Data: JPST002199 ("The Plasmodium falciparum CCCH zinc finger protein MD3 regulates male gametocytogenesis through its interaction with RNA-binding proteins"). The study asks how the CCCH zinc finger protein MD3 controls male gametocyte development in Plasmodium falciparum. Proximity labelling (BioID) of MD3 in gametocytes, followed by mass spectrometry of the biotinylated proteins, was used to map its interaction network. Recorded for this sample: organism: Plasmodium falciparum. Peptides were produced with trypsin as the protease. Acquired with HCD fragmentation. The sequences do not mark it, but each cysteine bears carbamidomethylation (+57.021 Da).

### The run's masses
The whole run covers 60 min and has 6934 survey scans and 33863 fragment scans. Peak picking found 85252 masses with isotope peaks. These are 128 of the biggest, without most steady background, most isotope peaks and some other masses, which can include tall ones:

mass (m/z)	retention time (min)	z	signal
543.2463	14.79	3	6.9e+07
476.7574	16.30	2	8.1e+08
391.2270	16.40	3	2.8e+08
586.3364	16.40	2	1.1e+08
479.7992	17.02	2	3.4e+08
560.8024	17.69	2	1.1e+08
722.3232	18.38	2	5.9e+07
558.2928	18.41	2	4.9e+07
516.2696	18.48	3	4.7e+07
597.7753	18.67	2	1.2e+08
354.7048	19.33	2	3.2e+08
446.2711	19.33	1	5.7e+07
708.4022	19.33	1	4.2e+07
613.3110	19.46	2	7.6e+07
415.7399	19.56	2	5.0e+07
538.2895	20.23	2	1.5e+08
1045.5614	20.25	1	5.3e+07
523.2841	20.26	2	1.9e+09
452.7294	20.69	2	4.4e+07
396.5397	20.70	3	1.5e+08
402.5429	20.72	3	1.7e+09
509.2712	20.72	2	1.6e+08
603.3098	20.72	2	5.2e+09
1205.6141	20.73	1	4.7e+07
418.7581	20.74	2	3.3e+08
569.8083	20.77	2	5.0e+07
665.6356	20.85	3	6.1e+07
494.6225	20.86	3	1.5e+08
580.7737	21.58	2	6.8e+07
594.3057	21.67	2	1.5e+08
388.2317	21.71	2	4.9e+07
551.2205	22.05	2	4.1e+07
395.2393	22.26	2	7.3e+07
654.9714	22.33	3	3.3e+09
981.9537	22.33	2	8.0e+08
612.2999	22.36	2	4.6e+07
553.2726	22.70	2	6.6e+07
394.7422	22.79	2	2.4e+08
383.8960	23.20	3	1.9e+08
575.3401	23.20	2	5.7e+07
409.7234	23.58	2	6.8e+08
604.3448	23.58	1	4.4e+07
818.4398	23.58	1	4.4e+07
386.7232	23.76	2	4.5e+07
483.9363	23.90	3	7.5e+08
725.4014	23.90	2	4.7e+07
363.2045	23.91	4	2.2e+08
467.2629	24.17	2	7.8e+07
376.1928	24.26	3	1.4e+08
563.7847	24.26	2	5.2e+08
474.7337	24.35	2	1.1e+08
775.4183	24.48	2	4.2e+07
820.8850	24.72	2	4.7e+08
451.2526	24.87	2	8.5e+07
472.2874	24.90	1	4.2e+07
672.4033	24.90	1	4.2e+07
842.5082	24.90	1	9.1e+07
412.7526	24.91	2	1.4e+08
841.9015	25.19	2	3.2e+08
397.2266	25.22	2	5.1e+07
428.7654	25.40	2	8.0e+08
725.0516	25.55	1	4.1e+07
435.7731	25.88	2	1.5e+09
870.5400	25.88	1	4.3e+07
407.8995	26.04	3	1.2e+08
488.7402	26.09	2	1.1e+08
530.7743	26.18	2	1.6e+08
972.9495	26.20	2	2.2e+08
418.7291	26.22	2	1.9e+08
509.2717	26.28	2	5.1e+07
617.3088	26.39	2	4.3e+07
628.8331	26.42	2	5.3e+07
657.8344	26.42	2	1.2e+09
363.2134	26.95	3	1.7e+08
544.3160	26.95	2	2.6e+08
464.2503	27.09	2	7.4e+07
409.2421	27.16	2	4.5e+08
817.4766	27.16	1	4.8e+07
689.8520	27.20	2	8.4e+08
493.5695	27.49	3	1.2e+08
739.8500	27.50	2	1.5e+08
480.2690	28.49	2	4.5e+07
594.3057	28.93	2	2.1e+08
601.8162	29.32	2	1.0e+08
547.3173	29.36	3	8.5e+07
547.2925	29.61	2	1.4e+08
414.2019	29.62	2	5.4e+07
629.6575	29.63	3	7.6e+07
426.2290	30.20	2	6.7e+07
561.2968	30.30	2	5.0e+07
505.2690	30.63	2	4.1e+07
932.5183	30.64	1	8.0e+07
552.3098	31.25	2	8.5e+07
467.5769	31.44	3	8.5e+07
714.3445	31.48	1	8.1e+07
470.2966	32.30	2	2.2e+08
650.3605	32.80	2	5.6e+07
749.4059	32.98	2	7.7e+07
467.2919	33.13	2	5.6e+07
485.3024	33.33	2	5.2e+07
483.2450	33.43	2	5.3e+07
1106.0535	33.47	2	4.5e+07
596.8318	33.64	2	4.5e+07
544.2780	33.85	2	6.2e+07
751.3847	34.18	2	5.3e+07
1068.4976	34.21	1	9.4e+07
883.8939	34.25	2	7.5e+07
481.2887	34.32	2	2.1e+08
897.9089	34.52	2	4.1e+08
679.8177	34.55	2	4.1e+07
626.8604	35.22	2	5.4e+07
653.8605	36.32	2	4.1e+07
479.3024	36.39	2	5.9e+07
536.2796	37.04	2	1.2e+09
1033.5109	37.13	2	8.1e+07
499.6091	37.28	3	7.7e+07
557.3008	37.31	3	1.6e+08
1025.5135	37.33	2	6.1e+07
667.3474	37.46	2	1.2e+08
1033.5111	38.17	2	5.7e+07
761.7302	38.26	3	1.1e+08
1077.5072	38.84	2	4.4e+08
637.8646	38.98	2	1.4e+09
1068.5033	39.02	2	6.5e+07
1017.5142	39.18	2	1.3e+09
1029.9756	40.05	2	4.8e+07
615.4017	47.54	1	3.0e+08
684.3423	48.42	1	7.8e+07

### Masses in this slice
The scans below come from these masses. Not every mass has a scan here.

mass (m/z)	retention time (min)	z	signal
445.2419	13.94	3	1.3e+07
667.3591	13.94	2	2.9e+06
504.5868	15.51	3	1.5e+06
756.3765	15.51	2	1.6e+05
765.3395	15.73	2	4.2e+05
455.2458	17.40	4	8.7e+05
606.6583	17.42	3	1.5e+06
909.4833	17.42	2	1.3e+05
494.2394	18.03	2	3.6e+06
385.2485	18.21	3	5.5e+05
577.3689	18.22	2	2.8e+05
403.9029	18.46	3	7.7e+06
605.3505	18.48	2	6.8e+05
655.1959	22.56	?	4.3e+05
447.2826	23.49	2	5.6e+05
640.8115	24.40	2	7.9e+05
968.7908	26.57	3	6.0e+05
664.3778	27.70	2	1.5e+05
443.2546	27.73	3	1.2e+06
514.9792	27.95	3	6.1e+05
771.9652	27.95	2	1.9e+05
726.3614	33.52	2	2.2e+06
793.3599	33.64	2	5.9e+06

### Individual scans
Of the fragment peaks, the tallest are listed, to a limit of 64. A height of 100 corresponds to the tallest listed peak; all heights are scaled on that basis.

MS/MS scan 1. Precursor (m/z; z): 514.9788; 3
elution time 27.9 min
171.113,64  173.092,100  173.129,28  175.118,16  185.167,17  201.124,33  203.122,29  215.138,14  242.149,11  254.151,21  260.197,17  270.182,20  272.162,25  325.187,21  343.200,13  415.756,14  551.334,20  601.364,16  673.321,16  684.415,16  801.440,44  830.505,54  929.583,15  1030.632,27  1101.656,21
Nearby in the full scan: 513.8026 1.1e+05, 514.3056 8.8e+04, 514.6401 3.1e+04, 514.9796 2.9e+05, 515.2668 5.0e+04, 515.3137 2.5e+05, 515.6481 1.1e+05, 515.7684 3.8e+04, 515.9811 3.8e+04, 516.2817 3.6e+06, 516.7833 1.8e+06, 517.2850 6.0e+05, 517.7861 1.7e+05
Marked peaks: 260.197 = y(2) +IK | 830.505 = y(8) | 415.756 = y(8)^2 | 929.583 = y(9) +V | 1030.632 = y(10) +T | 1101.656 = y(11) +A | 551.334 = y(11)^2 | 173.092 = b(2) +TA | 272.162 = b(3) +V | 343.200 = b(4) +A | 254.151 = b(3)-H2O | 325.187 = b(4)-H2O | 171.113 = int AV | 173.129 = int TV-CO | 201.124 = int TV | 242.149 = int AVA | 270.182 = int VAV
Interpretation: TAVAVATVTNGKGLIK [99%]

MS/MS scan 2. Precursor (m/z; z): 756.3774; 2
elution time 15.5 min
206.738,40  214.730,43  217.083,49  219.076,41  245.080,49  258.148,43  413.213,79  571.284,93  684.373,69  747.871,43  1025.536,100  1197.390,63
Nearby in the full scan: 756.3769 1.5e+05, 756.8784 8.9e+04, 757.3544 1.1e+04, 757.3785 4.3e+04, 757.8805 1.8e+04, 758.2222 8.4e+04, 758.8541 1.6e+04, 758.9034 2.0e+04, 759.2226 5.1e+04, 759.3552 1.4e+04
Marked peaks: 413.213 = y(3) +HEK | 571.284 = y(5) +GT | 684.373 = y(6) +I | 1025.536 = y(9) +NNI | 245.080 = b(2) +DE | 258.148 = y(2)-H2O | 217.083 = a(2) | 747.871 = parent-NH3^2
Interpretation: DENKNNIIGTHEK [90%]

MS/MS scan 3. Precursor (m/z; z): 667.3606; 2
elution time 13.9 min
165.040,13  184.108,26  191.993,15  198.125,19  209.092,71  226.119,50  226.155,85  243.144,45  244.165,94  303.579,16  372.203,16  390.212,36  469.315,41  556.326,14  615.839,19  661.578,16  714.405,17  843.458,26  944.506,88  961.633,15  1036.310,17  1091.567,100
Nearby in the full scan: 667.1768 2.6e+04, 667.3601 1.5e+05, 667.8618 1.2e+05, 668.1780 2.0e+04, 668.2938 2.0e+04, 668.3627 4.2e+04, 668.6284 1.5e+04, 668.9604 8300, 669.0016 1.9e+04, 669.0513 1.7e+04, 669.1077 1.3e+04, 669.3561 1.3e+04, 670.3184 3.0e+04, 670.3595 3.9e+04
Marked peaks: 244.165 = y(2) +PK | 469.315 = y(4) +PK | 714.405 = y(7) +GST | 843.458 = y(8) +E | 944.506 = y(9) +T | 1091.567 = y(10) +F | 243.144 = b(2) +NK | 390.212 = b(3) +F | 226.155 = y(2)-H2O | 226.119 = b(2)-NH3 | 372.203 = b(3)-H2O
Interpretation: NKFTEGSTPKPK [99%]

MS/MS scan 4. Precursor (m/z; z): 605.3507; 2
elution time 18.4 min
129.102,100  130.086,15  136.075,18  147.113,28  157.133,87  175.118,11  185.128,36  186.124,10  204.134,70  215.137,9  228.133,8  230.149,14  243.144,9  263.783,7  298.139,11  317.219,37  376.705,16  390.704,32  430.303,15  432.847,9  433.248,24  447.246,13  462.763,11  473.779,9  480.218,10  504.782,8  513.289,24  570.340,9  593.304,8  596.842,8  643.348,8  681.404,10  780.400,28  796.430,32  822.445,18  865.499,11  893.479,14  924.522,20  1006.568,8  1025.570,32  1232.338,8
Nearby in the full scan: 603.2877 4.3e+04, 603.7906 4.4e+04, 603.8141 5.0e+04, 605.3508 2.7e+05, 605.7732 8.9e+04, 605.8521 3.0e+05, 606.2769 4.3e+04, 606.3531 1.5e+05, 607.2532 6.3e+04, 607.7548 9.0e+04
Marked peaks: 147.113 = y(1) +K | 204.134 = y(2) +G | 317.219 = y(3) +L | 430.303 = y(4) +L | 681.404 = y(6) +NH | 796.430 = y(7) +D | 924.522 = y(8) +K | 462.763 = y(8)^2 | 1025.570 = y(9) +T | 513.289 = y(9)^2 | 185.128 = b(2) +AL | 643.348 = b(6) | 780.400 = b(7) +H | 390.704 = b(7)^2 | 893.479 = b(8) +L | 447.246 = b(8)^2 | 1006.568 = b(9) +L | 129.102 = y(1)-H2O | 130.086 = y(1)-NH3 | 186.124 = y(2)-H2O | 504.782 = y(9)-NH3^2 | 157.133 = a(2) | 596.842 = parent-NH3^2 | 215.137 = int LT | 230.149 = int TK | 480.218 = int DNHL
Interpretation: ALTKDNHLLGK [99%]

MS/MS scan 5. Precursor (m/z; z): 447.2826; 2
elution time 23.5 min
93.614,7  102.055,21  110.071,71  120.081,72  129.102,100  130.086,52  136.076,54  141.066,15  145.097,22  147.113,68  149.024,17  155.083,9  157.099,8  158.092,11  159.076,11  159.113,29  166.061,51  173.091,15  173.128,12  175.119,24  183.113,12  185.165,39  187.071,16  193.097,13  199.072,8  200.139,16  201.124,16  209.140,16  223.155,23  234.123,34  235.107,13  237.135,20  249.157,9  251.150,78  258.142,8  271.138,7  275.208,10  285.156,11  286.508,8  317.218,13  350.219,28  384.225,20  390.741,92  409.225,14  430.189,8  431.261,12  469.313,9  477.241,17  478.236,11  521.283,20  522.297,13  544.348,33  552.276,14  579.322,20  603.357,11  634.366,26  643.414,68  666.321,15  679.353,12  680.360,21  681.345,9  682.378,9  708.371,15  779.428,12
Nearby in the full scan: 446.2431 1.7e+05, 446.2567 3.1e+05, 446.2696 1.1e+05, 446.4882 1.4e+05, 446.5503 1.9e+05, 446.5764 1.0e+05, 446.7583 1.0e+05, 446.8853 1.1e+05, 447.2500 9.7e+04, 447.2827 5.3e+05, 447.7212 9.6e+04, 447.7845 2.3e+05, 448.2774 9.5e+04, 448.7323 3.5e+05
Marked peaks: 147.113 = y(1) +K | 317.218 = y(3) +GI | 431.261 = y(4) +N | 544.348 = y(5) +L | 643.414 = y(6) +V | 390.741 = y(7)^2 +H | 251.150 = b(2) +LH | 350.219 = b(3) +V | 634.366 = b(6) +LNG | 129.102 = y(1)-H2O | 130.086 = y(1)-NH3 | 223.155 = a(2) | 285.156 = int LNG | 384.225 = int VLNG | 110.071 = H immonium
Interpretation: LHVLNGIK [99%]

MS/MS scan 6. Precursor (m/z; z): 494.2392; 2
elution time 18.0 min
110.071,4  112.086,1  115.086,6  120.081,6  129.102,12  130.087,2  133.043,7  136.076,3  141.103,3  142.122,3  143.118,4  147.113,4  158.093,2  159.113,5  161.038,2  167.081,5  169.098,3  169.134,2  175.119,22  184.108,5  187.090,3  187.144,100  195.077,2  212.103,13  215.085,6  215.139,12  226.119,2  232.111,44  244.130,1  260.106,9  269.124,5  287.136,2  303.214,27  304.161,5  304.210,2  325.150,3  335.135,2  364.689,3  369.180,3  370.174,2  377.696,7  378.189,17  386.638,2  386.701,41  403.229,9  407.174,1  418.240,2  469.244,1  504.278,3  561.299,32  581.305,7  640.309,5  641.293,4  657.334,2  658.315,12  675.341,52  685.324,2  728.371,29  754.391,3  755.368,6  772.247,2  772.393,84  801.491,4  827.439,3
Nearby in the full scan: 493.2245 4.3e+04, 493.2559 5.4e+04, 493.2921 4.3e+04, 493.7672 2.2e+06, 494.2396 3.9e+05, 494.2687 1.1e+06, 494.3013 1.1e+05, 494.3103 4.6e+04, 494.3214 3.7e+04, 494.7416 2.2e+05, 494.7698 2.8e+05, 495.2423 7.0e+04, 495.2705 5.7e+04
Marked peaks: 175.119 = y(1) +R | 303.214 = y(2) +K | 418.240 = y(3) +D | 581.305 = y(4) +Y | 728.371 = y(5) +F | 364.689 = y(5)^2 | 827.439 = y(6) +V | 260.106 = b(2) +CV | 407.174 = b(3) +F | 158.093 = y(1)-NH3 | 133.043 = a(1) | 232.111 = a(2) | 112.086 = R-NH3 immonium | 120.081 = F immonium | 136.076 = Y immonium
Interpretation: CVFYDKR [99%]
Another precursor seems to contribute: TLPNGTVER [z=2] - 215.139 = b(2) | 304.161 = y(2) | 403.229 = y(3) | 504.278 = y(4) | 561.299 = y(5) | 675.341 = y(6) | 772.393 = y(7)

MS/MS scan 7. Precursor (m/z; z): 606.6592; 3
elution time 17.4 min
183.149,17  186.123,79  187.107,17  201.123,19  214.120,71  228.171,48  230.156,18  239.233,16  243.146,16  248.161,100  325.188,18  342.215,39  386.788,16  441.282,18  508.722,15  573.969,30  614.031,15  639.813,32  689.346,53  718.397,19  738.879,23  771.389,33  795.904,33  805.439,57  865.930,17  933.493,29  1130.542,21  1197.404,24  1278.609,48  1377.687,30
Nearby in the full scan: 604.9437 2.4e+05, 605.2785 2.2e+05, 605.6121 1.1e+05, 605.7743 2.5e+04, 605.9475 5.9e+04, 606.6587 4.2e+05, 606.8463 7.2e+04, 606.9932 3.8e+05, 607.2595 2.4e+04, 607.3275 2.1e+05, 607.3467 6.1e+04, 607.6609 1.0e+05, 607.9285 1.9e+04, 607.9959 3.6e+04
Marked peaks: 248.161 = y(2) +TK | 805.439 = y(7) | 933.493 = y(8) +Q | 1278.609 = y(11) +SEE | 639.813 = y(11)^2 | 1377.687 = y(12) +V | 689.346 = y(12)^2 | 738.879 = y(13)^2 +V | 795.904 = y(14)^2 +N | 228.171 = b(2) +VK | 342.215 = b(3) +N | 441.282 = b(4) +V | 325.188 = b(3)-NH3 | 186.123 = int NV-CO | 187.107 = int VS | 201.123 = int SI | 214.120 = int NV | 243.146 = int KN
Interpretation: VKNVVSEEQSINKDTK [99%]

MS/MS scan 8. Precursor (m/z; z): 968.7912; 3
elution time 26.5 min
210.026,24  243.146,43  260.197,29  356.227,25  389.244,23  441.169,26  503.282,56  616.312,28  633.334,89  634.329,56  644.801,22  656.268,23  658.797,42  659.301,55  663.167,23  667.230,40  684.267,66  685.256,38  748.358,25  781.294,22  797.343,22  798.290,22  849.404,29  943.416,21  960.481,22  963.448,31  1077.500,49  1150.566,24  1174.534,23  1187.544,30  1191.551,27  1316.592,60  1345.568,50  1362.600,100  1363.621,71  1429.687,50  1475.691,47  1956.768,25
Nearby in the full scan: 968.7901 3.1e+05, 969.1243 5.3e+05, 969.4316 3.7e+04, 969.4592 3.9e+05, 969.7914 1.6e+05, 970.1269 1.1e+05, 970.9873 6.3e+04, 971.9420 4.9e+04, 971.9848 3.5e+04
Marked peaks: 260.197 = y(2) +IK | 389.244 = y(3) +E | 503.282 = y(4) +N | 634.329 = y(5) +M | 748.358 = y(6) +N | 849.404 = y(7) +T | 963.448 = y(8) +N | 1077.500 = y(9) +N | 1191.551 = y(10) +N | 1362.600 = y(12) +GN | 1475.691 = y(13) +I | 243.146 = b(2) +NK | 356.227 = b(3) +I | 633.334 = b(5) +NY | 1187.544 = b(10) | 1316.592 = b(11) +E | 658.797 = b(11)^2 | 1429.687 = b(12) +I | 1174.534 = y(10)-NH3 | 1345.568 = y(12)-NH3 | 616.312 = b(5)-NH3 | 659.301 = b(11)^2 13C
Interpretation: NKINYPNNDNEIIGNNNNTNMNEIK [99%]

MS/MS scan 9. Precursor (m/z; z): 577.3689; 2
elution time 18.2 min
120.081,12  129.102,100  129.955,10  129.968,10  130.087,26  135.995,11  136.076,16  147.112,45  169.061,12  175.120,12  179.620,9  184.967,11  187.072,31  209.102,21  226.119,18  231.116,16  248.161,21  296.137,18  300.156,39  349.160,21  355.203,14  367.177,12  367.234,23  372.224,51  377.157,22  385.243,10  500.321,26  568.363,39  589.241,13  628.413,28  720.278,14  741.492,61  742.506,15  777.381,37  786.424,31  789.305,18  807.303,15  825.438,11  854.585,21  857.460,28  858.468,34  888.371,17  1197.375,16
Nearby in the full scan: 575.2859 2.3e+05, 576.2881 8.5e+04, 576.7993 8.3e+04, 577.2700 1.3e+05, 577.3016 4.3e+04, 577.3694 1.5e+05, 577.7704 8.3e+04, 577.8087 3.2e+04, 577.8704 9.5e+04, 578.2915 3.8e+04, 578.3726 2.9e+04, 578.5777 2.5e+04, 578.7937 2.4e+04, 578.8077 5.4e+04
Marked peaks: 147.112 = y(1) +K | 372.224 = y(3) +PQ | 500.321 = y(4) +K | 628.413 = y(5) +K | 741.492 = y(6) +L | 854.585 = y(7) +I | 187.072 = b(2) +EG | 300.156 = b(3) +L | 129.102 = y(1)-H2O | 130.087 = y(1)-NH3 | 355.203 = y(3)-NH3 | 169.061 = b(2)-H2O | 568.363 = parent-H2O^2
Interpretation: EGLILKKPQK [99%]

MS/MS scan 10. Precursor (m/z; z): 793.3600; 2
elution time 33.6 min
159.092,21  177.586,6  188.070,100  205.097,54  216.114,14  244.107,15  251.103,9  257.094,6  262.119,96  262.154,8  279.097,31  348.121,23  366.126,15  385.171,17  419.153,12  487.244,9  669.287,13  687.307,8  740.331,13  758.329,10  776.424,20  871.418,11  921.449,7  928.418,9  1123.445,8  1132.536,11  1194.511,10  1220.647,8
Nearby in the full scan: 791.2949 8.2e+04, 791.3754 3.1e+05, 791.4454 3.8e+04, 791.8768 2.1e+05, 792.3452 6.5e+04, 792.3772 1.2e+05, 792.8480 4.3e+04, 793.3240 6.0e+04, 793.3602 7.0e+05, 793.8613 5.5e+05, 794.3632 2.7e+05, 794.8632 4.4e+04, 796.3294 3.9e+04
Marked peaks: no assignments
Interpretation: unassigned

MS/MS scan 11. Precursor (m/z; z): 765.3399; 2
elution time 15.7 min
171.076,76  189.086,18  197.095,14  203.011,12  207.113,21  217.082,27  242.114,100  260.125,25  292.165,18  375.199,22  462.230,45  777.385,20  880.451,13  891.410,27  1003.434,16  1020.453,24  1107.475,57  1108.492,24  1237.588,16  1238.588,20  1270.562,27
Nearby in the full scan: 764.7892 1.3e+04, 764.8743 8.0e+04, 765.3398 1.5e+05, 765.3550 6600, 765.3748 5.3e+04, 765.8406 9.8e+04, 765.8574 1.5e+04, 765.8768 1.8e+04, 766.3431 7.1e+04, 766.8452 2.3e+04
Marked peaks: 375.199 = y(3) +NNK | 462.230 = y(4) +S | 777.385 = y(7) +SDI | 891.410 = y(8) +N | 1020.453 = y(9) +E | 1107.475 = y(10) +S | 1270.562 = y(11) +Y | 189.086 = b(2) +ST | 260.125 = b(3) +A | 1003.434 = y(9)-NH3 | 171.076 = b(2)-H2O | 242.114 = b(3)-H2O | 217.082 = int SE
Interpretation: STAYSENSDISNNK [99%]

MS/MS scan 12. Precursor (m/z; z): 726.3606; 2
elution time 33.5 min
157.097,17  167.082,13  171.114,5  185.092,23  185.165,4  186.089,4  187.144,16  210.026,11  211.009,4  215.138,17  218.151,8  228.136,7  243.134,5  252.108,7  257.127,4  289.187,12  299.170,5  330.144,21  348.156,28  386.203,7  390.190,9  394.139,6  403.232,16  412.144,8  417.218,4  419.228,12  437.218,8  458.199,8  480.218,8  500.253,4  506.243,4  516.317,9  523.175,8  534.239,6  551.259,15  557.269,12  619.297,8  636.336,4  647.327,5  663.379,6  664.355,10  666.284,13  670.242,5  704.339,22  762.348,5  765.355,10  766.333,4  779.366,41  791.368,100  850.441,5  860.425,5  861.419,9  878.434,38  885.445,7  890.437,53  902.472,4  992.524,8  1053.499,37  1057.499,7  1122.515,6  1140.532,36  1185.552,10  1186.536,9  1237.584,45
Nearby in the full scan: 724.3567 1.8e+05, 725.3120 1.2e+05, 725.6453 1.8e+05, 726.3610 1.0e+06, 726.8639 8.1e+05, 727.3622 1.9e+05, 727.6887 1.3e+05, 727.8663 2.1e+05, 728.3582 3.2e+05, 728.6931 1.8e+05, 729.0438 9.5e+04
Marked peaks: 458.199 = y(4) | 557.269 = y(5) +V | 704.339 = y(6) +F | 791.368 = y(7) +S | 890.437 = y(8) +V | 1053.499 = y(9) +Y | 1140.532 = y(10) +S | 1237.584 = y(11) +P | 619.297 = y(11)^2 | 215.138 = b(2) +IT | 1122.515 = y(10)-H2O | 187.144 = a(2) | 157.097 = int PS-CO | 167.082 = int PS-H2O | 185.092 = int PS | 330.144 = int PSY-H2O | 348.156 = int PSY
Interpretation: ITPSYVSFVD[Dehydrated]GER [70%] or ITPSYVSFVDGE[Dehydrated]R [15%]
These differ only in where the modification sits.

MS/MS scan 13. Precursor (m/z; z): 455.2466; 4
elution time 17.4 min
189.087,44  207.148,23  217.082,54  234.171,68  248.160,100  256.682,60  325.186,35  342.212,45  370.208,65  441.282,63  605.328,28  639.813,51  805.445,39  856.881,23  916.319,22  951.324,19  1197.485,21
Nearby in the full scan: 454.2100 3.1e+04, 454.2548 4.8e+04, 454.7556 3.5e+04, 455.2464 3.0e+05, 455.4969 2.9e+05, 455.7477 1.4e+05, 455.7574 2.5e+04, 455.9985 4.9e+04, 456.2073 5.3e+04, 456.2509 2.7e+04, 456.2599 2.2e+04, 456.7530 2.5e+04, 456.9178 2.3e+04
The same neutral mass as scan 7, at another charge and at about the same time. Shared peaks include scan 7's b(3), b(4), y(2), y(7) and y(11)^2.
Marked peaks: 248.160 = y(2) +TK | 605.328 = y(5) +NKD | 805.445 = y(7) +SI | 639.813 = y(11)^2 | 342.212 = b(3) +VKN | 441.282 = b(4) +V | 325.186 = b(3)-NH3 | 370.208 = b(7)-NH3^2 | 189.087 = int SE-CO | 217.082 = int SE
Interpretation: VKNVVSEEQSINKDTK [90%]

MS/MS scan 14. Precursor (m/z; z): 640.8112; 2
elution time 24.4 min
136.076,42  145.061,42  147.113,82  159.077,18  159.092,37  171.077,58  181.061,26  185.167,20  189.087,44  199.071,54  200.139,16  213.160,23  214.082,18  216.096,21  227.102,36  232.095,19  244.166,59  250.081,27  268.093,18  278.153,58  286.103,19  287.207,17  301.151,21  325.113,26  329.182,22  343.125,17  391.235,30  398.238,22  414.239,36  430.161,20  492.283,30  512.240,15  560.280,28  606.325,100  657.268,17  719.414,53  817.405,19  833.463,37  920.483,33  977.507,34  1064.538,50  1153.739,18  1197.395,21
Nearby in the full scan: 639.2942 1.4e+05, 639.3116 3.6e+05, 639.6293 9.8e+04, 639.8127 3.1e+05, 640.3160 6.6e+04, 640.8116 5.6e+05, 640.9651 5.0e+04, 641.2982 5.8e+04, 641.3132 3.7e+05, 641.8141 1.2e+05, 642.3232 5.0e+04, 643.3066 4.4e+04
Marked peaks: 147.113 = y(1) +K | 278.153 = y(2) +M | 391.235 = y(3) +L | 492.283 = y(4) +T | 606.325 = y(5) +N | 719.414 = y(6) +I | 833.463 = y(7) +N | 920.483 = y(8) +S | 977.507 = y(9) +G | 1064.538 = y(10) +S | 199.071 = b(2)-H2O | 286.103 = b(3)-H2O | 343.125 = b(4)-H2O | 430.161 = b(5)-H2O | 189.087 = a(2) | 145.061 = int SG | 214.082 = int SSG-H2O | 216.096 = int NT | 232.095 = int SSG | 329.182 = int INT
Interpretation: ESSGSNINTLMK [99%]

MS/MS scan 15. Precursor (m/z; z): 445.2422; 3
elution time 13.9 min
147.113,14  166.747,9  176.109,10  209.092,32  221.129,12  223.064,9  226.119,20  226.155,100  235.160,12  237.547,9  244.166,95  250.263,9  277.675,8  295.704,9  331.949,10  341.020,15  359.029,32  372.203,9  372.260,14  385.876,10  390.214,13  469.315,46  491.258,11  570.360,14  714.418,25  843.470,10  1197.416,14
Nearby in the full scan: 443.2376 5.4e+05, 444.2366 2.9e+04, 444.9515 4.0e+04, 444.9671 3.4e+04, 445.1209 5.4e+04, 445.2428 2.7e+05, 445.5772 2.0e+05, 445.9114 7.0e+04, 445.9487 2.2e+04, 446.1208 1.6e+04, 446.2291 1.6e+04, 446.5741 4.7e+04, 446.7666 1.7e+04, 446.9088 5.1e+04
Same neutral mass as scan 3, at another charge and at about the same time. Shared peaks include scan 3's b(3), y(2), y(4), y(7) and y(8).
Marked peaks: 147.113 = y(1) +K | 244.166 = y(2) +P | 372.260 = y(3) +K | 469.315 = y(4) +P | 235.160 = y(4)^2 | 570.360 = y(5) +T | 714.418 = y(7) +GS | 843.470 = y(8) +E | 390.214 = b(3) +NKF | 491.258 = b(4) +T | 226.155 = y(2)-H2O | 226.119 = b(2)-NH3 | 372.203 = b(3)-H2O
Interpretation: NKFTEGSTPKPK [99%]

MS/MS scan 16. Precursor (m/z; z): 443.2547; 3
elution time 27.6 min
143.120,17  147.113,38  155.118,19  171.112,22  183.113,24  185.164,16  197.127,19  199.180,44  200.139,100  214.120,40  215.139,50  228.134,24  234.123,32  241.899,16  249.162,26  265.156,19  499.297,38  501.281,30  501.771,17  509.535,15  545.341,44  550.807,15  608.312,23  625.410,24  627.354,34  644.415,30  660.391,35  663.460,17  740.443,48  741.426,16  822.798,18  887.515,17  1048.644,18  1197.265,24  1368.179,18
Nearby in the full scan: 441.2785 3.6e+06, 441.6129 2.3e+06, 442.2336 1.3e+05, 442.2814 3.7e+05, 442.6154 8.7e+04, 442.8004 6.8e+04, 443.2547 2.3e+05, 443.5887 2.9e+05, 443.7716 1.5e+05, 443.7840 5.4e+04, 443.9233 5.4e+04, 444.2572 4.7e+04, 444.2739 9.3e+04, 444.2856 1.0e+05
Marked peaks: 147.113 = y(1) +K | 499.297 = y(4) +SHK | 627.354 = y(5) +Q | 740.443 = y(6) +L | 887.515 = y(7) +F | 501.281 = y(8)^2 +N | 550.807 = y(9)^2 +V | 228.134 = b(2) +NL | 200.139 = a(2)
Interpretation: NLVNFLQSHKK [99%]

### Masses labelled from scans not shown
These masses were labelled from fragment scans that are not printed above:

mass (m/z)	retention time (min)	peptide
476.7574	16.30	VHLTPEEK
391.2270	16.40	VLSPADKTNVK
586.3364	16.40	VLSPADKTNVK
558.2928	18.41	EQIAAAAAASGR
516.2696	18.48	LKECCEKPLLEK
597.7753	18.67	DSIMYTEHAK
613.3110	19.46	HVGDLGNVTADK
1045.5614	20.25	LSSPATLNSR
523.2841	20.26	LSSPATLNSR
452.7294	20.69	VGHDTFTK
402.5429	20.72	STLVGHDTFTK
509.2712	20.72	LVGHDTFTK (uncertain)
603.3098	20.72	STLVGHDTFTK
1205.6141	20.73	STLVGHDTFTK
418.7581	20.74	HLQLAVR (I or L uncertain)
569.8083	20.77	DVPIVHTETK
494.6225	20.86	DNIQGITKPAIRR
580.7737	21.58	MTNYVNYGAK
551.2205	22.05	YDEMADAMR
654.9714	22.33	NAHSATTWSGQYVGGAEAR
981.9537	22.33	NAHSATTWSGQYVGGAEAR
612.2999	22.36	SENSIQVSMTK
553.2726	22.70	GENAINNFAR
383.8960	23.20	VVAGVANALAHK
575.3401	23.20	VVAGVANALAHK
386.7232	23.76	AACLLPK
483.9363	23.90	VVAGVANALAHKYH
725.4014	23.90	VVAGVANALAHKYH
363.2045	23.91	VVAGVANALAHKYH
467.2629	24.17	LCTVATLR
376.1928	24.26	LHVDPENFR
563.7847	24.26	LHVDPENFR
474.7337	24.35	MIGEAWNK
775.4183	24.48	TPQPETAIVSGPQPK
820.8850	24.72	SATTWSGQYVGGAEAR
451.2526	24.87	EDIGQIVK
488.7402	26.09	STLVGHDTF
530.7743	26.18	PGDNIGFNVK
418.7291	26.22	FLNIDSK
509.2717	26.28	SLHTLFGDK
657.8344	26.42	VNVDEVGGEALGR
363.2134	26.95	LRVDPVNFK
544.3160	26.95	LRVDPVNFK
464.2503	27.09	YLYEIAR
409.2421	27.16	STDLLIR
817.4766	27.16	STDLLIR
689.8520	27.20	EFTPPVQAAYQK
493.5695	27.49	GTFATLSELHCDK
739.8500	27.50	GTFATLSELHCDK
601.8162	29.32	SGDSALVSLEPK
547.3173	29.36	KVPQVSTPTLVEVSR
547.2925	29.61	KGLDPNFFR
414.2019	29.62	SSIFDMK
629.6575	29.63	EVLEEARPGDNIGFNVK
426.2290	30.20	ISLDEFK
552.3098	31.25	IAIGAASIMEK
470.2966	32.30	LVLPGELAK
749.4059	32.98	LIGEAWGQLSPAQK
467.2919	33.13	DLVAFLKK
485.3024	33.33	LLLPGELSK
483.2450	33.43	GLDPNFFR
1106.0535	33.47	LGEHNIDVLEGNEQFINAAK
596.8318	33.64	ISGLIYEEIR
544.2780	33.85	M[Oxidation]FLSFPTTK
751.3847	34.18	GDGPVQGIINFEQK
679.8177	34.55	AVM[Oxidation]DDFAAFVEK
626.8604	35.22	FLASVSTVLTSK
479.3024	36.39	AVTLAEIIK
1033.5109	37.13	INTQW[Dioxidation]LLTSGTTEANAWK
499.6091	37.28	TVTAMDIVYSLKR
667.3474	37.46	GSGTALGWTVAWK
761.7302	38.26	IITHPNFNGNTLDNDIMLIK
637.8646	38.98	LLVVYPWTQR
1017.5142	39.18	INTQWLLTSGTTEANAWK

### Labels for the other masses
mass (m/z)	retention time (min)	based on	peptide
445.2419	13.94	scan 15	NKFTEGSTPKPK
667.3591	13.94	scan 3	NKFTEGSTPKPK
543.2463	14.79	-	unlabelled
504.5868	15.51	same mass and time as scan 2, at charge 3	DENKNNIIGTHEK
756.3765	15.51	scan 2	DENKNNIIGTHEK
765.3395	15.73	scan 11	STAYSENSDISNNK
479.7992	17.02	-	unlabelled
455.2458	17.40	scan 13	VKNVVSEEQSINKDTK
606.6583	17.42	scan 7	VKNVVSEEQSINKDTK
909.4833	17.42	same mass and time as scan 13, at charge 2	VKNVVSEEQSINKDTK
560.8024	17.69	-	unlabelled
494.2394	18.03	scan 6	CVFYDKR
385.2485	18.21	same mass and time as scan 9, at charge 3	EGLILKKPQK
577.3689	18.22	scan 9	EGLILKKPQK
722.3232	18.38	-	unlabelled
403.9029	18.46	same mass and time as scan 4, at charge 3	ALTKDNHLLGK
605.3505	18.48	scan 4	ALTKDNHLLGK
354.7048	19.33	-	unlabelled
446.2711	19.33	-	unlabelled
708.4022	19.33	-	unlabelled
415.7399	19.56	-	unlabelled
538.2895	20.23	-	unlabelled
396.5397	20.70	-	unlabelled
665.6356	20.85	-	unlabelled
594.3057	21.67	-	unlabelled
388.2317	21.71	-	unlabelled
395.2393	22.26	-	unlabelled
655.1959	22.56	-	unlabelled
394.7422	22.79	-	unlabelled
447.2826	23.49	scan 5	LHVLNGIK
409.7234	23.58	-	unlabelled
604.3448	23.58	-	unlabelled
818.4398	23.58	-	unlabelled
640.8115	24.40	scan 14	ESSGSNINTLMK
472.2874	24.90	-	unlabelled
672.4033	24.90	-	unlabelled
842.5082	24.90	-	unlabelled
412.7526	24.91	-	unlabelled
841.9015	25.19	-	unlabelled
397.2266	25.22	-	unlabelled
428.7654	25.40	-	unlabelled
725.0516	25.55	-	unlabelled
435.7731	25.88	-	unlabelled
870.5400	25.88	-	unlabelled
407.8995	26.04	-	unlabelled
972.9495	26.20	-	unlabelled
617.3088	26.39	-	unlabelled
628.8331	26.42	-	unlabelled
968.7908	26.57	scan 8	NKINYPNNDNEIIGNNNNTNMNEIK
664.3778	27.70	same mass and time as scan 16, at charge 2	NLVNFLQSHKK
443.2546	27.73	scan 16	NLVNFLQSHKK
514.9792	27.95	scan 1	TAVAVATVTNGKGLIK
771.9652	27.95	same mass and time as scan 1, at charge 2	TAVAVATVTNGKGLIK
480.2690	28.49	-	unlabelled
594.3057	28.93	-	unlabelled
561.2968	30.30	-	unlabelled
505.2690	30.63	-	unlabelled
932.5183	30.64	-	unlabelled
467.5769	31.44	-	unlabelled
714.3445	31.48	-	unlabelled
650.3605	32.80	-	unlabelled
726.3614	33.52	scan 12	ITPSYVSFVD[Dehydrated]GER (site uncertain)
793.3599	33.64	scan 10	unlabelled
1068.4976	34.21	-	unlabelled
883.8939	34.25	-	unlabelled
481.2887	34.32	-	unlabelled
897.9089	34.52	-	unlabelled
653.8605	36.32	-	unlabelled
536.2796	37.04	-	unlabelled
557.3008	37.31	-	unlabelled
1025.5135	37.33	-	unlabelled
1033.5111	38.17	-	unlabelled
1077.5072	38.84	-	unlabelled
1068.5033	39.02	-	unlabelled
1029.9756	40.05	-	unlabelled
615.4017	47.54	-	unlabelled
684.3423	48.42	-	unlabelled